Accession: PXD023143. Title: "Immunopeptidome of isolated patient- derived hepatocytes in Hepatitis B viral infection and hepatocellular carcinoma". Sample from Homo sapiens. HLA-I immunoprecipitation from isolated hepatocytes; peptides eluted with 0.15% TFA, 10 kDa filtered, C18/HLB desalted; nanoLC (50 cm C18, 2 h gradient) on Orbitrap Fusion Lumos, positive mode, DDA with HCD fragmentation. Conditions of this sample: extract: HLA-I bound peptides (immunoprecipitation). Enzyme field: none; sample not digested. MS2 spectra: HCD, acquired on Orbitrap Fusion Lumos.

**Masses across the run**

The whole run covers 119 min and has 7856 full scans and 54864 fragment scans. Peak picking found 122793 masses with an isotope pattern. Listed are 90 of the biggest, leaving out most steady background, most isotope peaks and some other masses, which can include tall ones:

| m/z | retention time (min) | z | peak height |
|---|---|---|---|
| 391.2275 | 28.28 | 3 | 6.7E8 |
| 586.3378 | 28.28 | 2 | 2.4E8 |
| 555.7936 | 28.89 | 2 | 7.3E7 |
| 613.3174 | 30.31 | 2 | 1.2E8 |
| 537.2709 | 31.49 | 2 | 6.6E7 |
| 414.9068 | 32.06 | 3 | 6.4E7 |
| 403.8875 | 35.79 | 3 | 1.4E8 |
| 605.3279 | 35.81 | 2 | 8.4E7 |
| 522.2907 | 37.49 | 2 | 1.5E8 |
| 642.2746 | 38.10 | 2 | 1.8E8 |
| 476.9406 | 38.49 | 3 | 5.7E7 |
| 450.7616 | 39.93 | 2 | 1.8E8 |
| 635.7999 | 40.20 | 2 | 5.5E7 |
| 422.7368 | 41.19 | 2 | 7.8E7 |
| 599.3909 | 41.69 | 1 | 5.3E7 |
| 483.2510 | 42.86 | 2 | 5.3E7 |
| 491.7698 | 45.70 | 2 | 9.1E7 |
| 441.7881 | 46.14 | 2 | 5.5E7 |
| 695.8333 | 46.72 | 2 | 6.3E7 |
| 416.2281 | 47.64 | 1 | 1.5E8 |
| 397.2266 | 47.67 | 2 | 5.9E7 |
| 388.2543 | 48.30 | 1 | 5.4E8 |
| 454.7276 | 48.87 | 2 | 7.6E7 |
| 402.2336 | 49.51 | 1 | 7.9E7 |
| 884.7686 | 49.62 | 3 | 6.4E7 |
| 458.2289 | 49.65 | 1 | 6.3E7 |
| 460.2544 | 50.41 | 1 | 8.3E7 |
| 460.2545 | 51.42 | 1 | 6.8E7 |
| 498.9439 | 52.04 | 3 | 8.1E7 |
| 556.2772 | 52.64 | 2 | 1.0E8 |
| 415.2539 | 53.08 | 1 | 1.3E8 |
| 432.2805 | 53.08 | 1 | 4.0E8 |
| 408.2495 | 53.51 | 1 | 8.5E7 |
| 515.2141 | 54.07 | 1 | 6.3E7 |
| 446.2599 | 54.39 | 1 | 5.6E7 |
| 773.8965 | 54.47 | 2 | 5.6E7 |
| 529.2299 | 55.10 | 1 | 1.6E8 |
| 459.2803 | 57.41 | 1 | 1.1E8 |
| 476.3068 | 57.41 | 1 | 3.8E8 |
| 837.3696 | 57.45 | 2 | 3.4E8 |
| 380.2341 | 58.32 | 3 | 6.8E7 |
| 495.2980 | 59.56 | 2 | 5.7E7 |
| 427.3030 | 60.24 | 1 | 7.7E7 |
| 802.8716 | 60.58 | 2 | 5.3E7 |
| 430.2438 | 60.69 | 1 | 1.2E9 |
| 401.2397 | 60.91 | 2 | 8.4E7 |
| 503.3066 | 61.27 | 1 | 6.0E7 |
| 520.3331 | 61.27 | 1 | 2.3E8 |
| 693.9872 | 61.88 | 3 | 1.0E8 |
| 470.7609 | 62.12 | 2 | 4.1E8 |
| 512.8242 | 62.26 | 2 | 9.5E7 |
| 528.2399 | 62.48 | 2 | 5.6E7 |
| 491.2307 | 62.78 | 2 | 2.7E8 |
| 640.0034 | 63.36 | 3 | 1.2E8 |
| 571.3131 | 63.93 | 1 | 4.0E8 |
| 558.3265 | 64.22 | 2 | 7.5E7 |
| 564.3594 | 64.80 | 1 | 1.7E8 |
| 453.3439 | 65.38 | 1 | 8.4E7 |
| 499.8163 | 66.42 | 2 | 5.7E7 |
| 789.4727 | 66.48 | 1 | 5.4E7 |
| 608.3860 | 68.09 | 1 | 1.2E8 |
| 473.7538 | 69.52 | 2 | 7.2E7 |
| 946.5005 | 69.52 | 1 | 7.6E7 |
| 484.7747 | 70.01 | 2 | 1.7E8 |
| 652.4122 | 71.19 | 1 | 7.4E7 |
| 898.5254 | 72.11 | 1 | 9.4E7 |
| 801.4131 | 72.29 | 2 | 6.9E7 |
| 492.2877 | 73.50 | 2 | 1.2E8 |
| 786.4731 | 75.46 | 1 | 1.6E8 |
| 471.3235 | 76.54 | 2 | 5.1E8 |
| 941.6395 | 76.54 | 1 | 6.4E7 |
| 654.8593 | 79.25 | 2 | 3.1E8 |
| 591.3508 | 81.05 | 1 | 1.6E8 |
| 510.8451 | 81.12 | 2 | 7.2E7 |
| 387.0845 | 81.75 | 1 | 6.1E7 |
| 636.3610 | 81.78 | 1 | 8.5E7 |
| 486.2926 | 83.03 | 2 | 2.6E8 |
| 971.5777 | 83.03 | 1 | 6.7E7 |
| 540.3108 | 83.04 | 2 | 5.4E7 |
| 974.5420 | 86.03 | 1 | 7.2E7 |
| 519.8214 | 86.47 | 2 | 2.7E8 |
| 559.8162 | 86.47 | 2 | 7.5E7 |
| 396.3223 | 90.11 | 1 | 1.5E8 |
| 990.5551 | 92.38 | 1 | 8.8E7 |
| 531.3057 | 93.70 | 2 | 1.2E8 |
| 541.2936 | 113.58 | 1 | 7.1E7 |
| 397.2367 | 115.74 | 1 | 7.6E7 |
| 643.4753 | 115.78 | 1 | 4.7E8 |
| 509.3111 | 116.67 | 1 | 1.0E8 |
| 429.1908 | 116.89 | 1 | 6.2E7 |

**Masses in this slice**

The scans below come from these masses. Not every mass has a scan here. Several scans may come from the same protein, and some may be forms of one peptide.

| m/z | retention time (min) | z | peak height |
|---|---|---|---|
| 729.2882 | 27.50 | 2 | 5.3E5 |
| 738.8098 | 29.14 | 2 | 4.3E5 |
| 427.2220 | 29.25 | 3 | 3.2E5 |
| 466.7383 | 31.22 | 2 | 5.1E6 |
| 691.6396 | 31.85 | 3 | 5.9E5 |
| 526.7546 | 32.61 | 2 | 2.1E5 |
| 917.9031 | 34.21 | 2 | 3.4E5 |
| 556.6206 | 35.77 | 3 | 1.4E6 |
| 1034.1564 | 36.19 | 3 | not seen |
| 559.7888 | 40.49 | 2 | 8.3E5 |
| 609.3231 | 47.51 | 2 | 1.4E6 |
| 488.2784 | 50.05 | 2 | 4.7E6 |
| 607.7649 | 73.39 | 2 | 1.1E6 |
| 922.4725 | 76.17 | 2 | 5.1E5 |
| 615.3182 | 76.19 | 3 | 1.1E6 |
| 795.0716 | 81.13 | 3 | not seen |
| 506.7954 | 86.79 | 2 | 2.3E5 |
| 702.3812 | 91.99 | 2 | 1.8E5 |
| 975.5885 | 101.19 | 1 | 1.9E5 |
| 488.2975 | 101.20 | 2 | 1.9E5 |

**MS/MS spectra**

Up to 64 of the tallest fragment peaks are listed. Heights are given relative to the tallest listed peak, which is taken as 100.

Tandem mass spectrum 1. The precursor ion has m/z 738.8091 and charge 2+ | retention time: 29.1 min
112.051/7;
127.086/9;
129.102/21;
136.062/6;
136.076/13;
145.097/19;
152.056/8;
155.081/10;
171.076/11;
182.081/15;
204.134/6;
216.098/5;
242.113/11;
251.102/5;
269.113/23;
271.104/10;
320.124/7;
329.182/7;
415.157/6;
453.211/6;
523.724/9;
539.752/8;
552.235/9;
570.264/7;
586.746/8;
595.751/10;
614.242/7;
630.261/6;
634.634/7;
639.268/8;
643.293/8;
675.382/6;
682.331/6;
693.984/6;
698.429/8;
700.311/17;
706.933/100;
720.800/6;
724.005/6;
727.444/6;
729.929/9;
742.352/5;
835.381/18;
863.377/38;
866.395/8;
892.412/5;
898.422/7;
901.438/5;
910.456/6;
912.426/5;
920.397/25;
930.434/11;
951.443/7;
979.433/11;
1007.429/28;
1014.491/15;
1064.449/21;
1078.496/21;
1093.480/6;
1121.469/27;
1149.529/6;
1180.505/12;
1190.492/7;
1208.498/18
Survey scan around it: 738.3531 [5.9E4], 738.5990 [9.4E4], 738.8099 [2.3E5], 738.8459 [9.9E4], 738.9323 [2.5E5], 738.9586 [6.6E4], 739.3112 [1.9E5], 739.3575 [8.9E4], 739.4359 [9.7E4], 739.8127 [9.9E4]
Match: GGSRGGGGGGYGSGGSSY (prob. 95%)
What each peak is: 863.38 b11, 1007.43 b13, 1121.47 b15, 920.40 b12, 269.11 y2, 1064.45 b14, 1208.50 b16, 835.38 a11, 700.31 b10, 182.08 y1, 136.08 imm(Y), 1180.51 a16, 979.43 a13, 595.75 b16-H2O^2+, 552.24 b15-H2O^2+, 523.72 b14-H2O^2+, 639.27 b17-H2O^2+, 643.29 b9, 614.24 y7, 1190.49 b16-H2O, 1093.48 a15, 251.10 y2-H2O

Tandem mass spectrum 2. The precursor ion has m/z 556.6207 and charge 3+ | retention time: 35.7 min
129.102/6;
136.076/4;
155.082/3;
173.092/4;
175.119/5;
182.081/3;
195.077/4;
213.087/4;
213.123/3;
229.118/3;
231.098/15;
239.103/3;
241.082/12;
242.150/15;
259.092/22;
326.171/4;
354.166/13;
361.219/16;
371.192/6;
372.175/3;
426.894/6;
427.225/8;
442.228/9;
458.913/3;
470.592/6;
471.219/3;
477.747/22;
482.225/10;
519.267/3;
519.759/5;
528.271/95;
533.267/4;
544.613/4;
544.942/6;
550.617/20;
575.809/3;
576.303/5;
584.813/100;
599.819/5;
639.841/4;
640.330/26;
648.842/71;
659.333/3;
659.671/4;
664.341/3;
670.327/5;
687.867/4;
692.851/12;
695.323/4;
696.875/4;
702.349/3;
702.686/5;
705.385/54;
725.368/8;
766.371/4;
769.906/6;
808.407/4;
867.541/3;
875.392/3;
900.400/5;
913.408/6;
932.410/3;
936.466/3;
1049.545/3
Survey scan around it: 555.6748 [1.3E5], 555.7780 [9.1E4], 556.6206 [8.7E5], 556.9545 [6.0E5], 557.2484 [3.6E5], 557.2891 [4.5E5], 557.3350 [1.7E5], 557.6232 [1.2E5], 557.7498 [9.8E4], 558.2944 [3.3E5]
Match: EELQITAGRHGDSVR (prob. 99%)
What each peak is: 584.81 y11^2+, 528.27 y10^2+, 648.84 y12^2+, 705.39 y13^2+, 640.33 y12-NH3^2+, 477.75 y9^2+, 259.09 b2, 550.62 prec-H2O^3+, 361.22 y3, 242.15 int(LQ), 231.10 a2, 354.17 b3-H2O, 241.08 b2-H2O, 482.23 b4-H2O, 442.23 y8^2+, 769.91 y14^2+, 371.19 int(ELQ), 470.59 y13^3+, 670.33 y6, 519.76 y10-NH3^2+, 175.12 y1, 576.30 y11-NH3^2+, 639.84 y12-H2O^2+, 533.27 y5, 173.09 int(TA), 696.88 y13-NH3^2+, 372.18 b3, 519.27 y10-H2O^2+, 155.08 int(TA-H2O), 575.81 y11-H2O^2+

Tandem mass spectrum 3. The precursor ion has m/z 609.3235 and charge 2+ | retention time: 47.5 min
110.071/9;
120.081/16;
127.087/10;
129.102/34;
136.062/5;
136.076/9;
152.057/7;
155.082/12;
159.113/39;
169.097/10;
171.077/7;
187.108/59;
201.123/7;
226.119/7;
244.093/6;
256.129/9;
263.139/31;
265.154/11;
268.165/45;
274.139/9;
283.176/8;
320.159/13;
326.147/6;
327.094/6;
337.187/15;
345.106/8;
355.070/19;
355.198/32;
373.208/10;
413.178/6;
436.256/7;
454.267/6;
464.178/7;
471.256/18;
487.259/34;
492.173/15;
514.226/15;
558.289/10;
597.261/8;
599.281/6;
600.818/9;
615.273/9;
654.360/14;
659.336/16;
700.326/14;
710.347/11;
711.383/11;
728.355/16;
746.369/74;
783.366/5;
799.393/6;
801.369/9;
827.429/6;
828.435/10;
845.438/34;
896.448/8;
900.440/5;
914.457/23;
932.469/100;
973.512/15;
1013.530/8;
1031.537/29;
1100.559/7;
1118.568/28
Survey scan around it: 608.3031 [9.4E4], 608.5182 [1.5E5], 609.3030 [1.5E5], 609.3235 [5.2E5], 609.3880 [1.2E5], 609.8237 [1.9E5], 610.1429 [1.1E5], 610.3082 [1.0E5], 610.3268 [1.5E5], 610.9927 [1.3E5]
Match: VSVSVSTSHTTI (prob. 99%)
What each peak is: 932.47 y9, 746.37 y7, 187.11 b2, 268.17 b3-H2O, 159.11 a2, 845.44 y8, 355.20 b4-H2O, 1031.54 y10, 1118.57 y11, 914.46 y9-H2O, 471.26 y4, 659.34 y6, 728.36 y7-H2O, 169.10 b2-H2O, 373.21 b4, 558.29 y5, 274.14 int(SVS), 256.13 int(SVS-H2O), 110.07 imm(H), 1013.53 y10-H2O, 1100.56 y11-H2O, 326.15 int(TSH), 454.27 b5-H2O, 413.18 int(STSH), 827.43 y8-H2O

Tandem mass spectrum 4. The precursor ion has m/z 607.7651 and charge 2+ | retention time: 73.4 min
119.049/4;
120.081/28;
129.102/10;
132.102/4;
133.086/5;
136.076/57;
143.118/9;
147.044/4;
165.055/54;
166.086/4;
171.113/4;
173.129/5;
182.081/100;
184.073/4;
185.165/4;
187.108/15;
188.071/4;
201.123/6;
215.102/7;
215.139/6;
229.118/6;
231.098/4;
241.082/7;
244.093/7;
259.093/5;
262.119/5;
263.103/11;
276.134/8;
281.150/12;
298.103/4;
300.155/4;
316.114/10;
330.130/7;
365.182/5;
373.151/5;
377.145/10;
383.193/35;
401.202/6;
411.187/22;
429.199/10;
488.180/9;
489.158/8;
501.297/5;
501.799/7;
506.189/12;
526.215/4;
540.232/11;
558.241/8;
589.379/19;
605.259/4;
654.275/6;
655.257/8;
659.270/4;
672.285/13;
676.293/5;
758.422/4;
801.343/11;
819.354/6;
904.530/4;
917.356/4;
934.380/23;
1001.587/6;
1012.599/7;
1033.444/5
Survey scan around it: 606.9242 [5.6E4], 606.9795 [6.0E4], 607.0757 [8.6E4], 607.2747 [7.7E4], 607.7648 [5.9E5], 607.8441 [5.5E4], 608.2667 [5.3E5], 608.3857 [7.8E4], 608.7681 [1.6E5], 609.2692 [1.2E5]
Match: EEGIENFDVY (prob. 99%)
What each peak is: 182.08 y1, 136.08 imm(Y), 120.08 imm(F), 934.38 b8, 411.19 b4-H2O, 187.11 int(DV-CO), 672.29 b6, 281.15 y2, 506.19 int(ENFD), 801.34 b7-H2O, 540.23 b5-H2O, 263.10 int(FD), 429.20 b4, 316.11 b3, 377.15 int(NFD), 143.12 int(GI-CO), 558.24 b5, 655.26 b6-NH3, 241.08 b2-H2O, 244.09 int(EN), 215.10 int(DV), 654.28 b6-H2O, 401.20 a4, 819.35 b7, 259.09 b2, 1033.44 b9, 262.12 int(NF), 298.10 b3-H2O, 917.36 b8-NH3, 231.10 a2, 171.11 int(GI), 300.16 int(EGI)

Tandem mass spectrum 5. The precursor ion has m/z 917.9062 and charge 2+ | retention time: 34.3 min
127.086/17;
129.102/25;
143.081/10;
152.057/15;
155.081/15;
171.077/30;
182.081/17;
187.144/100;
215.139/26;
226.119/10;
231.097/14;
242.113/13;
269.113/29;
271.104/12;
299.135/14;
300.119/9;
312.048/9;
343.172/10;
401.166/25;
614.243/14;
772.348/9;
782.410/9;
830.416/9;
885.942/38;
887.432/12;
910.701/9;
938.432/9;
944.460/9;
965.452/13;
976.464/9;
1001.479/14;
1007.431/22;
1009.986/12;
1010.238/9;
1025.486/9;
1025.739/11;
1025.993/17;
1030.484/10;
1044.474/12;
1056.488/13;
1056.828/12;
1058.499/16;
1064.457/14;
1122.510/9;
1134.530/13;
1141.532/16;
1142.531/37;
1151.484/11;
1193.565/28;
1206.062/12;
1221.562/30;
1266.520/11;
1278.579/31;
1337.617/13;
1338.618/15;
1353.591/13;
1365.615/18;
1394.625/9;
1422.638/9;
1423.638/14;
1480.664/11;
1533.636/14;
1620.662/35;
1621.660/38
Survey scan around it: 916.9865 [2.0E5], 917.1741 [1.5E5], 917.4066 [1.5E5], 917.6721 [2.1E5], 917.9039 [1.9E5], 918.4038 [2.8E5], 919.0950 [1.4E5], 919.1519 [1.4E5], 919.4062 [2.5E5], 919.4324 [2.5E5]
Against scan 1, this peptide measures about 358.19 Da heavier. Shared peaks include scan 1's y1, y2 and y7. Moved by the same mass: that scan's b9 to 1001.48 (b13 here), b10 to 1058.50 (b14 here), b11 to 1221.56 (b15 here), b12 to 1278.58 (b16 here), b13 to 1365.62 (b17 here).
Match: TISGGGSRGGGGGGYGSGGSSY (prob. 99%)
What each peak is: 187.14 a2, 1621.66 y20 M+1, 1620.66 y20, 1278.58 b16, 1221.56 b15, 269.11 y2, 1193.57 a15, 215.14 b2, 1365.62 b17, 182.08 y1, 1058.50 b14, 1338.62 a17 M+1, 1423.64 b18 M+1, 1533.64 y19, 614.24 y7, 1001.48 b13, 1337.62 a17, 887.43 b11, 830.42 b10, 944.46 b12, 1422.64 b18

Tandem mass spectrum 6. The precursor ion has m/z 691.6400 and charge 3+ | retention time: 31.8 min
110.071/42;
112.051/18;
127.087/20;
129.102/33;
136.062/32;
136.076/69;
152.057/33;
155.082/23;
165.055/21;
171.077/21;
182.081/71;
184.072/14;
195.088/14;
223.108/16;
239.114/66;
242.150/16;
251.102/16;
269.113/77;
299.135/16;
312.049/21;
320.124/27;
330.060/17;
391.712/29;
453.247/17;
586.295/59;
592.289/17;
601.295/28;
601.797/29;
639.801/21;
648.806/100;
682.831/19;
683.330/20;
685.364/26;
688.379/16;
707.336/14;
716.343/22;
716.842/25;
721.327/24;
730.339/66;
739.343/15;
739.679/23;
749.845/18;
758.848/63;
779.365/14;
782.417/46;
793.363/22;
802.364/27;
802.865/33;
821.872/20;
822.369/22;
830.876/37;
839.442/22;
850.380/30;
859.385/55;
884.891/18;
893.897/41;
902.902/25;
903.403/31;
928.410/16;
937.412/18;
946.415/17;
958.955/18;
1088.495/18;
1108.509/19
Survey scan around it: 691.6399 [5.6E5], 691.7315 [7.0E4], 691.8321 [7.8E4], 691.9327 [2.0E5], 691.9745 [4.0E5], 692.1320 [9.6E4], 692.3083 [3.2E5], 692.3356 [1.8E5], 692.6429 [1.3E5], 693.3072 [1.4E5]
Against scan 5, the neutral mass is about 238.10 Da heavier. Recurring here: scan 5's y1 and y2. Moved by the same mass: that scan's b2 to 453.25 (b4 here).
Match: HTTISGGGSRGGGGGGYGSGGSSY (prob. 90%)
What each peak is: 648.81 b16^2+, 269.11 y2, 182.08 y1, 136.08 imm(Y), 730.34 b17^2+, 239.11 b2, 758.85 b18^2+, 859.39 b21^2+, 110.07 imm(H), 893.90 b22-H2O^2+, 830.88 b20^2+, 802.87 b19^2+ M+1, 903.40 b22^2+ M+1, 850.38 b21-H2O^2+, 802.36 b19^2+, 902.90 b22^2+, 721.33 b17-H2O^2+, 822.37 b20-NH3^2+, 793.36 b19-H2O^2+, 639.80 b16-H2O^2+, 821.87 b20-H2O^2+, 1108.51 b13-NH3, 937.41 b23-H2O^2+, 749.85 b18-H2O^2+, 453.25 b4, 946.42 b23^2+, 251.10 y2-H2O

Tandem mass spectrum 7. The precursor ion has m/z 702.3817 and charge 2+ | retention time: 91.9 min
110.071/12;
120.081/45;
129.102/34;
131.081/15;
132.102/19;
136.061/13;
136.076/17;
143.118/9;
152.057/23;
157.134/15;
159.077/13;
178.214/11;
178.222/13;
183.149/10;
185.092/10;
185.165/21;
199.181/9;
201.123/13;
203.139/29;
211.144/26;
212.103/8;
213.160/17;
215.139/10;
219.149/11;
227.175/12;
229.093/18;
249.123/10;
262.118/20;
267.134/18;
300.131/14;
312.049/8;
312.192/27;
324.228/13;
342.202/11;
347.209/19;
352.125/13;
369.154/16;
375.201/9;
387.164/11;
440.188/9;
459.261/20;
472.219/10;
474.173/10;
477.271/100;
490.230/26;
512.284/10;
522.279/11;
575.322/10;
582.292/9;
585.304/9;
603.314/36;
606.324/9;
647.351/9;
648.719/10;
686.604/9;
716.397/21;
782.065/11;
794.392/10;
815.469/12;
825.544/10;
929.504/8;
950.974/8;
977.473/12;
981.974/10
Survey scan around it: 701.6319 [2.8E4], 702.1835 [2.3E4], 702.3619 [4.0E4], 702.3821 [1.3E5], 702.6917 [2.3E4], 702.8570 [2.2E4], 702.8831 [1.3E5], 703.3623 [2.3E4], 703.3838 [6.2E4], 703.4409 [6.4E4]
Match: FGGIDILVNNASAI (prob. 99%)
What each peak is: 120.08 imm(F), 603.31 b6, 203.14 y2, 490.23 b5, 716.40 b7, 262.12 b3, 132.10 y1, 347.21 a4, 300.13 int(NNA), 815.47 b8, 342.20 int(IDI), 387.16 int(NNAS), 472.22 b5-H2O, 575.32 a6, 375.20 b4, 585.30 b6-H2O, 929.50 b9

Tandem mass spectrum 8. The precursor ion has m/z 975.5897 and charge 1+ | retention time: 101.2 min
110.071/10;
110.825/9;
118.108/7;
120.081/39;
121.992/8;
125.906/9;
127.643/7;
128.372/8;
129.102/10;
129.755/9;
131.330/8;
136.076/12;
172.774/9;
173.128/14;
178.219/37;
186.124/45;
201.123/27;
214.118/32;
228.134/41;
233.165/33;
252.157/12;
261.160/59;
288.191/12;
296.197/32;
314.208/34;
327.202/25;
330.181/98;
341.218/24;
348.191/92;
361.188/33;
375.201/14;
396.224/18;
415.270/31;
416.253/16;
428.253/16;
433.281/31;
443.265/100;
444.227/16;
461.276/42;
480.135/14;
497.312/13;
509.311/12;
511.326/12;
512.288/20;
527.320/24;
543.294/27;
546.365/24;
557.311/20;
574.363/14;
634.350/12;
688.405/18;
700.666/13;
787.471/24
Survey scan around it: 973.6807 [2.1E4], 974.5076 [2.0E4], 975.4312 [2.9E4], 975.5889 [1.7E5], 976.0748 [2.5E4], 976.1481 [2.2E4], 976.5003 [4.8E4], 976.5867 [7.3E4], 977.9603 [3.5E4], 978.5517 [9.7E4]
Match: FLSLINVGL (prob. 99%)
What each peak is: 443.27 b4-H2O, 348.19 b3, 261.16 b2, 461.28 b4, 120.08 imm(F), 314.21 int(LSL), 233.17 a2, 296.20 int(LSL-H2O), 433.28 a4, 327.20 int(INV), 546.37 a5, 787.47 b7, 341.22 int(LIN), 688.41 b6, 428.25 int(SLIN), 574.36 b5, 288.19 y3

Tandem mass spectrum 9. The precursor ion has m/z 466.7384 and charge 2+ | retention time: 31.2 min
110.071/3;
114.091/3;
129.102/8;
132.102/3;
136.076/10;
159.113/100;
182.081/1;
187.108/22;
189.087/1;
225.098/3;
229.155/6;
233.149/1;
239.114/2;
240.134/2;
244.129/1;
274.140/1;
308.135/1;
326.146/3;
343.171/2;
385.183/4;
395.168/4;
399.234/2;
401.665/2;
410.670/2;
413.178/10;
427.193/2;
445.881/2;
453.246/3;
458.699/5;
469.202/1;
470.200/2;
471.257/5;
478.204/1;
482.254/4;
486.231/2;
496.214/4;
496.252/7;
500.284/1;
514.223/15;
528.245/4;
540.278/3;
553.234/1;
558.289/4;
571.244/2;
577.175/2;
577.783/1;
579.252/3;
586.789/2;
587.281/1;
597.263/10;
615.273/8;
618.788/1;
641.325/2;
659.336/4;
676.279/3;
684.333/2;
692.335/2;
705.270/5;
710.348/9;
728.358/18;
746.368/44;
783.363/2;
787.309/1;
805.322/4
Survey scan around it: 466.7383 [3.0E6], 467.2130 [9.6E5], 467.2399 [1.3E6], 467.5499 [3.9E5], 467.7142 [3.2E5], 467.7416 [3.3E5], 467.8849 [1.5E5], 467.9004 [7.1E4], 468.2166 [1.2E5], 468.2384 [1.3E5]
Against scan 3, this peptide measures about 285.17 Da lighter. The peaks in common include scan 3's y4, y5, y6 and y7.
Match: SVSTSHTTI (prob. 99%)
What each peak is: 159.11 a2, 746.37 y7, 187.11 b2, 728.36 y7-H2O, 413.18 int(STSH), 471.26 y4, 659.34 y6, 558.29 y5, 453.25 y4-H2O, 110.07 imm(H), 540.28 y5-H2O, 225.10 int(SH), 326.15 int(TSH), 114.09 y1-H2O, 132.10 y1, 427.19 int(TSHT), 239.11 int(HT), 641.33 y6-H2O, 783.36 b8-H2O, 233.15 y2, 274.14 b3, 308.14 int(TSH-H2O), 189.09 int(ST)

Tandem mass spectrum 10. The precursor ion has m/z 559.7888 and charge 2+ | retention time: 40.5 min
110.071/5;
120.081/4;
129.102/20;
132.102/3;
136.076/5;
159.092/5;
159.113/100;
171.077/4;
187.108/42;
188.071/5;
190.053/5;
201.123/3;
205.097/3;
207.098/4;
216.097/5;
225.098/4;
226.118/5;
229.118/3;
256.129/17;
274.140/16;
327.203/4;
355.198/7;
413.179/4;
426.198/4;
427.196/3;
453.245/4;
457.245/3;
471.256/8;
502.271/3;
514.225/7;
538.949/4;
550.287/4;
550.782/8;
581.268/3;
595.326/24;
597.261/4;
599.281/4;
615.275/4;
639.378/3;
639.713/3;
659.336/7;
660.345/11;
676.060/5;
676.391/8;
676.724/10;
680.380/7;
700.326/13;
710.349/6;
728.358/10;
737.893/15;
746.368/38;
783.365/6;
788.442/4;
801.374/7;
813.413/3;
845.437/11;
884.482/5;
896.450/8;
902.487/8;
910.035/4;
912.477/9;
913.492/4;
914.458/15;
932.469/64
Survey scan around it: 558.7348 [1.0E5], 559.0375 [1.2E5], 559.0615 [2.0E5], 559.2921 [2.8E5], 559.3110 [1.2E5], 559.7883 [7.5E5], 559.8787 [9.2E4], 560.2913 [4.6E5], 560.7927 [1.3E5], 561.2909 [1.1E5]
Against scan 3, the neutral mass is about 99.07 Da lighter. Shared peaks include that scan's y4, y6, y7, y8 and y9. Shifted by that mass: that scan's b4 to 274.14 (b3 here).
Match: SVSVSTSHTTI (prob. 98%)
What each peak is: 159.11 a2, 932.47 y9, 187.11 b2, 746.37 y7, 256.13 b3-H2O, 274.14 b3, 914.46 y9-H2O, 845.44 y8, 728.36 y7-H2O, 471.26 y4, 550.78 prec-H2O^2+, 659.34 y6, 355.20 b4-H2O, 110.07 imm(H), 453.25 y4-H2O, 225.10 int(SH), 413.18 int(STSH), 132.10 y1, 427.20 int(TSHT)

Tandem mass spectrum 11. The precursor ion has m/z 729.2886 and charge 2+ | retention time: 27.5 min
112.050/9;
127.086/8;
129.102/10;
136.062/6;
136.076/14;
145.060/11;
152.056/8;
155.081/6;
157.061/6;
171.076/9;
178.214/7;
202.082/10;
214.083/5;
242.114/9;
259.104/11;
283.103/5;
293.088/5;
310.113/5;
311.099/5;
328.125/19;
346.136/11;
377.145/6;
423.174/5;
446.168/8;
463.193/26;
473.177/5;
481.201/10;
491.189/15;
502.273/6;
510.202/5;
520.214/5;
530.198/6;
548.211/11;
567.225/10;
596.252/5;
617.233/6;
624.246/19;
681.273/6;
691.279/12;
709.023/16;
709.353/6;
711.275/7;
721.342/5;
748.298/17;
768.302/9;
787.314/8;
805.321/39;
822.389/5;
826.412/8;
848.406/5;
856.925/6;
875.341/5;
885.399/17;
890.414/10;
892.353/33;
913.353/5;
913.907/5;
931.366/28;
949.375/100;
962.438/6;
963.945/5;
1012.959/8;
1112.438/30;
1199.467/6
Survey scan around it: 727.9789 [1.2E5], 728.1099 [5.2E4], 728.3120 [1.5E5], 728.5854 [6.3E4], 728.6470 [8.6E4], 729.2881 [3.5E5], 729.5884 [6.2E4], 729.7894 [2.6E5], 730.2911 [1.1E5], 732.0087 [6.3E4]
Match: SGGGSYGSGGGGGGHGSY (prob. 99%)
What each peak is: 949.38 y12, 805.32 y10, 892.35 y11, 1112.44 y13, 931.37 y12-H2O, 463.19 y4, 328.13 b5-H2O, 748.30 y9, 491.19 b6-H2O, 136.08 imm(Y), 691.28 y8, 346.14 b5, 145.06 b2, 548.21 b7-H2O, 259.10 b4, 202.08 b3, 787.31 y10-H2O, 1199.47 y14, 520.21 y5

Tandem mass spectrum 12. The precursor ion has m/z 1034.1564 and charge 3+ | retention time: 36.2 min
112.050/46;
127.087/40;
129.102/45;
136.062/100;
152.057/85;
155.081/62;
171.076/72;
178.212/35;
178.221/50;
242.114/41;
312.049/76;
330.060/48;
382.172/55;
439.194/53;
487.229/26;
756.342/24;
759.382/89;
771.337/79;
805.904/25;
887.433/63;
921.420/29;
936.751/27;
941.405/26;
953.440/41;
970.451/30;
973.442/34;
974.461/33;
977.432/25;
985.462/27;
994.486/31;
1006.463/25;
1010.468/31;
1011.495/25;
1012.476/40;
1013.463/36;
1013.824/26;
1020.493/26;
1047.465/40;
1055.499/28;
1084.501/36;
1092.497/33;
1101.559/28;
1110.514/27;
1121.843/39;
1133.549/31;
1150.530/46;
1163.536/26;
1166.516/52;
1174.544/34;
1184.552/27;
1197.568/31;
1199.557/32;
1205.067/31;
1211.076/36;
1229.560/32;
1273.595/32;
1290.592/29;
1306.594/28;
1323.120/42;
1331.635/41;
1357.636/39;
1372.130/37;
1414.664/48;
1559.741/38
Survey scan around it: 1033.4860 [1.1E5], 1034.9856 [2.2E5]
Match: no peptide assigned

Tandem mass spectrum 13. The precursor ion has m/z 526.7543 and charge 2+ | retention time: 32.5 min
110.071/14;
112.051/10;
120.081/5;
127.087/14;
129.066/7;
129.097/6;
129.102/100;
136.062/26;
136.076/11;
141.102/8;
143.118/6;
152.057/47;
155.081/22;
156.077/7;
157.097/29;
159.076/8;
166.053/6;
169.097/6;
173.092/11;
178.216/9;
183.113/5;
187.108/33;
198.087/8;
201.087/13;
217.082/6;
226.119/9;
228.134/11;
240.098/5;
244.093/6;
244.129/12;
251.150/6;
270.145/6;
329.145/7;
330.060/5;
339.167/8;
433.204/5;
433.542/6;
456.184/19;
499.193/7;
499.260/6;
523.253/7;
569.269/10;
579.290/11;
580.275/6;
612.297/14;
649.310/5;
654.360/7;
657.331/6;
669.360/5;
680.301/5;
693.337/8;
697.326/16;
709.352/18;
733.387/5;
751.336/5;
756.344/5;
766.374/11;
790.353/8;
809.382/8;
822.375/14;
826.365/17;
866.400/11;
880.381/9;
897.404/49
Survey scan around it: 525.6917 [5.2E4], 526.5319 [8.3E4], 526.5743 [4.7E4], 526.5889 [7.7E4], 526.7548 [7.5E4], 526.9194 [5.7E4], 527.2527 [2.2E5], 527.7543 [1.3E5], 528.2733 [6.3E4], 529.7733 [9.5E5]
Match: none found

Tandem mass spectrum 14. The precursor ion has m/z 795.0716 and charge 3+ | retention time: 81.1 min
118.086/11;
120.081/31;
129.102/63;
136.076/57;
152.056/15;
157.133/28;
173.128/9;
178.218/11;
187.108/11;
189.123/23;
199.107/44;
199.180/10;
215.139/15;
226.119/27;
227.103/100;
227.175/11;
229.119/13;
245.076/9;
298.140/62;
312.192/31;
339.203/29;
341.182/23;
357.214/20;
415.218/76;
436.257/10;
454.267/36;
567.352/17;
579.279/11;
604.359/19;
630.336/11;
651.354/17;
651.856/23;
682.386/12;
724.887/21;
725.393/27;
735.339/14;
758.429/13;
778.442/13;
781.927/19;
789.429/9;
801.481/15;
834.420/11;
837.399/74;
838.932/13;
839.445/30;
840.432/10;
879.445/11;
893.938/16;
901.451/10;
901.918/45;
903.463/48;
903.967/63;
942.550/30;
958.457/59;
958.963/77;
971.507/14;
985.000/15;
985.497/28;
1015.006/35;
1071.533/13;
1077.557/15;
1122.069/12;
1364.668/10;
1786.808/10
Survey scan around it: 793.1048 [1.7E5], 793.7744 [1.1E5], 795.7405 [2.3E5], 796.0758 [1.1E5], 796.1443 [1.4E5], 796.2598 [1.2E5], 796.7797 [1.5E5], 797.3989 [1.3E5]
Match: AIKPGHPLQPDFFLDEYPEAV (prob. 99%)
What each peak is: 958.96 y16^2+, 415.22 y4, 903.97 b16^2+ M+1, 298.14 int(PEA), 136.08 imm(Y), 903.46 b16^2+, 120.08 imm(F), 942.55 b9, 339.20 int(PLQ), 985.50 b17^2+ M+1, 157.13 a2, 725.39 b13^2+ M+1, 189.12 y2, 651.86 b12^2+ M+1, 724.89 b13^2+, 604.36 b6, 651.35 b12^2+, 985.00 b17^2+, 735.34 int(PDFFLD), 630.34 int(PGHPLQ), 118.09 y1, 436.26 int(PLQP)

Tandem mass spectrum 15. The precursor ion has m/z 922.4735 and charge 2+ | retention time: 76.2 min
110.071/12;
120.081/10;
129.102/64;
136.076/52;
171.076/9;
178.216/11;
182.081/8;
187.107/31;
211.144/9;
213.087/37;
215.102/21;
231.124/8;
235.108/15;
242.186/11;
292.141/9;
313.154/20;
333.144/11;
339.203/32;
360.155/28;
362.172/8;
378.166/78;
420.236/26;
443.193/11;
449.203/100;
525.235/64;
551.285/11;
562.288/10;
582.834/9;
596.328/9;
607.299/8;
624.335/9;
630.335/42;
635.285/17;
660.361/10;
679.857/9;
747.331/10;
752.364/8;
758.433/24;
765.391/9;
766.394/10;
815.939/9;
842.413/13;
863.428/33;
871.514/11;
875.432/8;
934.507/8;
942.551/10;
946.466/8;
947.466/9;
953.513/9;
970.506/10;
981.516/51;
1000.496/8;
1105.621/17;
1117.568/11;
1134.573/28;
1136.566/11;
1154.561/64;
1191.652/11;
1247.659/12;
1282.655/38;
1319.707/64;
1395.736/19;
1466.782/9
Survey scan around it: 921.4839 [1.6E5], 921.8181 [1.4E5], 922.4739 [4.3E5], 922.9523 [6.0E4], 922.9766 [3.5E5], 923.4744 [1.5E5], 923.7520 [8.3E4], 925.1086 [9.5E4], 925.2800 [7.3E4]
Match: DVYAIKPGHPLQPDFF (prob. 99%)
What each peak is: 449.20 b4, 378.17 b3, 1154.56 y10, 525.24 y4, 1319.71 b12, 136.08 imm(Y), 981.52 b9, 630.34 int(PGHPLQ), 1282.66 y11, 213.09 int(PD), 863.43 y7, 339.20 int(PLQ), 187.11 a2, 360.16 b3-H2O, 420.24 int(KPGH), 215.10 b2, 313.15 y2, 1395.74 y12, 635.29 y5-H2O, 235.11 int(YA), 110.07 imm(H), 242.19 int(IK), 1191.65 b11, 551.29 int(PLQPD), 120.08 imm(F), 660.36 b12^2+, 562.29 b5, 766.39 b14^2+, 1466.78 y13, 953.51 a9, 292.14 int(PGH), 211.14 int(PL), 596.33 b11^2+, 1000.50 y8

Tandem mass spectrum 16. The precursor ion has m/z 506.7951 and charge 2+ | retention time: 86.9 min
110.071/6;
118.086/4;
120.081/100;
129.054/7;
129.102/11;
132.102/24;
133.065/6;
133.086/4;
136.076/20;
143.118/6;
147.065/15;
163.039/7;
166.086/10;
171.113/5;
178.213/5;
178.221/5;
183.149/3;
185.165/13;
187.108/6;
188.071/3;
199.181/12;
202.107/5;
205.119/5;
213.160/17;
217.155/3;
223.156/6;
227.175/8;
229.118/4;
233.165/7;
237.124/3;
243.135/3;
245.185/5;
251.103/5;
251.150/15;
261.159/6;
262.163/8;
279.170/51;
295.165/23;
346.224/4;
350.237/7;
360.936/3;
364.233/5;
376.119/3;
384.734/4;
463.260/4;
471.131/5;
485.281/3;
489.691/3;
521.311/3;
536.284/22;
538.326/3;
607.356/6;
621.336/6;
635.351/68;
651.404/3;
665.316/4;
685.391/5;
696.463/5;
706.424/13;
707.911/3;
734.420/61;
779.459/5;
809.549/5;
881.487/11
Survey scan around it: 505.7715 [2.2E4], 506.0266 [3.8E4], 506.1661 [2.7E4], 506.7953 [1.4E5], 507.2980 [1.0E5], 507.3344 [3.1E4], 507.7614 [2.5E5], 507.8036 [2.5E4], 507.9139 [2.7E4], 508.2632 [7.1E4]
Match: HLLGDVVFL (prob. 99%)
What each peak is: 120.08 imm(F), 635.35 b6, 734.42 b7, 279.17 y2, 132.10 y1, 536.28 b5, 251.15 b2, 706.42 a7, 199.18 int(LL-CO), 881.49 b8, 227.18 int(LL), 607.36 a6, 110.07 imm(H), 223.16 a2, 143.12 int(LG-CO), 261.16 y2-H2O, 364.23 b3, 171.11 int(LG), 346.22 b3-H2O

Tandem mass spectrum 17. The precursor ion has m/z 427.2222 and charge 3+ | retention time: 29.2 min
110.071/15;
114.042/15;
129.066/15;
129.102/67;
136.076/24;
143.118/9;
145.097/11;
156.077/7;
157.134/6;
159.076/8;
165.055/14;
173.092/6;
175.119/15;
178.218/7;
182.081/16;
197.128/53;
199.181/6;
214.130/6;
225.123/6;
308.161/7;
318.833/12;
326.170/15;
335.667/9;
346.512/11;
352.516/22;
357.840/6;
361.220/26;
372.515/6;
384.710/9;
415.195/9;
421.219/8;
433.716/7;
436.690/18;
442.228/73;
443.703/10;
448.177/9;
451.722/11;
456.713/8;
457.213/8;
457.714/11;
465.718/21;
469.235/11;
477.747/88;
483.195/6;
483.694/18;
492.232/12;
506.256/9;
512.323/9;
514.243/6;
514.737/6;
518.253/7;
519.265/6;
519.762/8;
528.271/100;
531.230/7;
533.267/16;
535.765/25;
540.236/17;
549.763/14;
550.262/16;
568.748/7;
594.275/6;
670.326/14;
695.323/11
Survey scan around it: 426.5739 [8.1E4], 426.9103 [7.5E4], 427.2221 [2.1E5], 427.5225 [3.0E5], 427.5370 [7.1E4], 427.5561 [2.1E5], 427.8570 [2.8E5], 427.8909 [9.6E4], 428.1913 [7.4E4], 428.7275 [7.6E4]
Against scan 2, this peptide measures about 388.20 Da lighter. The peaks in common include scan 2's y1, y3, y5, y6, y8^2+, y9^2+ and y10^2+.
Match: (-17.03)-QITAGRHGDSVR (prob. 99%)
What each peak is: 528.27 y10^2+, 477.75 y9^2+, 442.23 y8^2+, 197.13 a2, 361.22 y3, 352.52 y10^3+, 533.27 y5, 129.07 int(AG), 175.12 y1, 110.07 imm(H), 326.17 b3, 670.33 y6, 318.83 y9^3+, 469.24 y9-NH3^2+, 145.10 int(TA-CO), 335.67 y6^2+, 519.76 y10-NH3^2+, 421.22 prec-H2O^3+, 433.72 y8-NH3^2+, 308.16 b3-H2O, 519.27 y10-H2O^2+, 214.13 int(GR), 225.12 b2, 173.09 int(TA)

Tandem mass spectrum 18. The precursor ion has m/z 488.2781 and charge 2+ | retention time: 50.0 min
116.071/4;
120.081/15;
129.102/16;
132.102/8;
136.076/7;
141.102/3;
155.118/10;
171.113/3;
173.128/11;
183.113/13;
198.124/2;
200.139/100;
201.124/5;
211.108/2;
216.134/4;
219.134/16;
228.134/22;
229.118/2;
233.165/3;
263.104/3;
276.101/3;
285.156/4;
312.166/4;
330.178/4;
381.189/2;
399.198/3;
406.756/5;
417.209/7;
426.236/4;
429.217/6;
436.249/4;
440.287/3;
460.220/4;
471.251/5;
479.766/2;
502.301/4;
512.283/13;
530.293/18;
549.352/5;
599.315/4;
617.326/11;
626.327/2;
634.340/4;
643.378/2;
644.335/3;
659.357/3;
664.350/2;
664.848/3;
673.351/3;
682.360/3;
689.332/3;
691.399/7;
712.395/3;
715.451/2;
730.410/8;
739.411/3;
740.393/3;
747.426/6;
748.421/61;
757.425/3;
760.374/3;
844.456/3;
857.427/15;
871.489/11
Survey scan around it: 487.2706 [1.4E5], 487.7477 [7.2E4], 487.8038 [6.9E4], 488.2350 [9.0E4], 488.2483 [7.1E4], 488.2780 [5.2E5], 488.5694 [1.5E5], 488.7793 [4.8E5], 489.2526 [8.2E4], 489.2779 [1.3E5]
Match: NLGGSKSISI (prob. 99%)
What each peak is: 200.14 a2, 748.42 y8, 228.13 b2, 219.13 y2, 730.41 y8-H2O, 132.10 y1, 691.40 y7, 201.12 y2-H2O, 330.18 int(GGSK), 216.13 int(SK), 285.16 b3, 644.34 b7, 739.41 b8-H2O, 844.46 b9, 740.39 b8-NH3, 757.43 b8, 171.11 int(LG), 479.77 prec-NH3^2+, 211.11 b2-NH3, 198.12 int(SK-H2O), 626.33 b7-H2O

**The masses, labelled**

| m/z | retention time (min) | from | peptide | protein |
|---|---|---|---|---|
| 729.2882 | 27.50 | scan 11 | SGGGSYGSGGGGGGHGSY | KRT1 (or a close relative), a contaminant |
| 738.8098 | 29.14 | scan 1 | GGSRGGGGGGYGSGGSSY | KRT1 (or a close relative), a contaminant |
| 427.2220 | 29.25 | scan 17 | (-17.03)-QITAGRHGDSVR | KRT1 (or a close relative), a contaminant |
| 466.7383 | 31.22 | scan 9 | SVSTSHTTI | KRT1 (or a close relative), a contaminant |
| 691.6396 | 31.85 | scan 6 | HTTISGGGSRGGGGGGYGSGGSSY | KRT1 (or a close relative), a contaminant |
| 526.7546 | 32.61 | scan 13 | unlabelled | - |
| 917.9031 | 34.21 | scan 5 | TISGGGSRGGGGGGYGSGGSSY | KRT1 (or a close relative), a contaminant |
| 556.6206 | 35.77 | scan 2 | EELQITAGRHGDSVR | KRT1 (or a close relative), a contaminant |
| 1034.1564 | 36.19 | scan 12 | unlabelled | - |
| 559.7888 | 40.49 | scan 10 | SVSVSTSHTTI | KRT1 (or a close relative), a contaminant |
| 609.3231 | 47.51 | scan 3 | VSVSVSTSHTTI | KRT1 (or a close relative), a contaminant |
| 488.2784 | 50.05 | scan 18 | NLGGSKSISI | KRT1 (or a close relative), a contaminant |
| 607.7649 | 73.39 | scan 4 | EEGIENFDVY | HSDL2 |
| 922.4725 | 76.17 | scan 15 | DVYAIKPGHPLQPDFF | HSDL2 |
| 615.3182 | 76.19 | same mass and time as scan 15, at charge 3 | DVYAIKPGHPLQPDFF | HSDL2 |
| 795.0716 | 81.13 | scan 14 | AIKPGHPLQPDFFLDEYPEAV | HSDL2 |
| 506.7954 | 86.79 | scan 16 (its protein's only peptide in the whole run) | HLLGDVVFL | MTCH1 (rests on one peptide) |
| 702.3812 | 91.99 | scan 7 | FGGIDILVNNASAI | HSDL2 |
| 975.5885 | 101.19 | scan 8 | FLSLINVGL | ANP32B |
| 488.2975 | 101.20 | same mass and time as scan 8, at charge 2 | FLSLINVGL | ANP32B |

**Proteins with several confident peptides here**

- Scans 1, 2, 3, 5, 6, 9, 10, 11, 17 and 18: 10 peptides of Keratin, type II cytoskeletal 1 (KRT1, P04264), a common contaminant. These scans cover residues 69-78, 378-392, 501-532 and 561-578 of its 644 residues.
- Scans 4, 7, 14 and 15: 4 peptides of Hydroxysteroid dehydrogenase-like protein 2 (HSDL2, Q6YN16). These scans cover residues 92-105 and 251-281 of its 418 residues.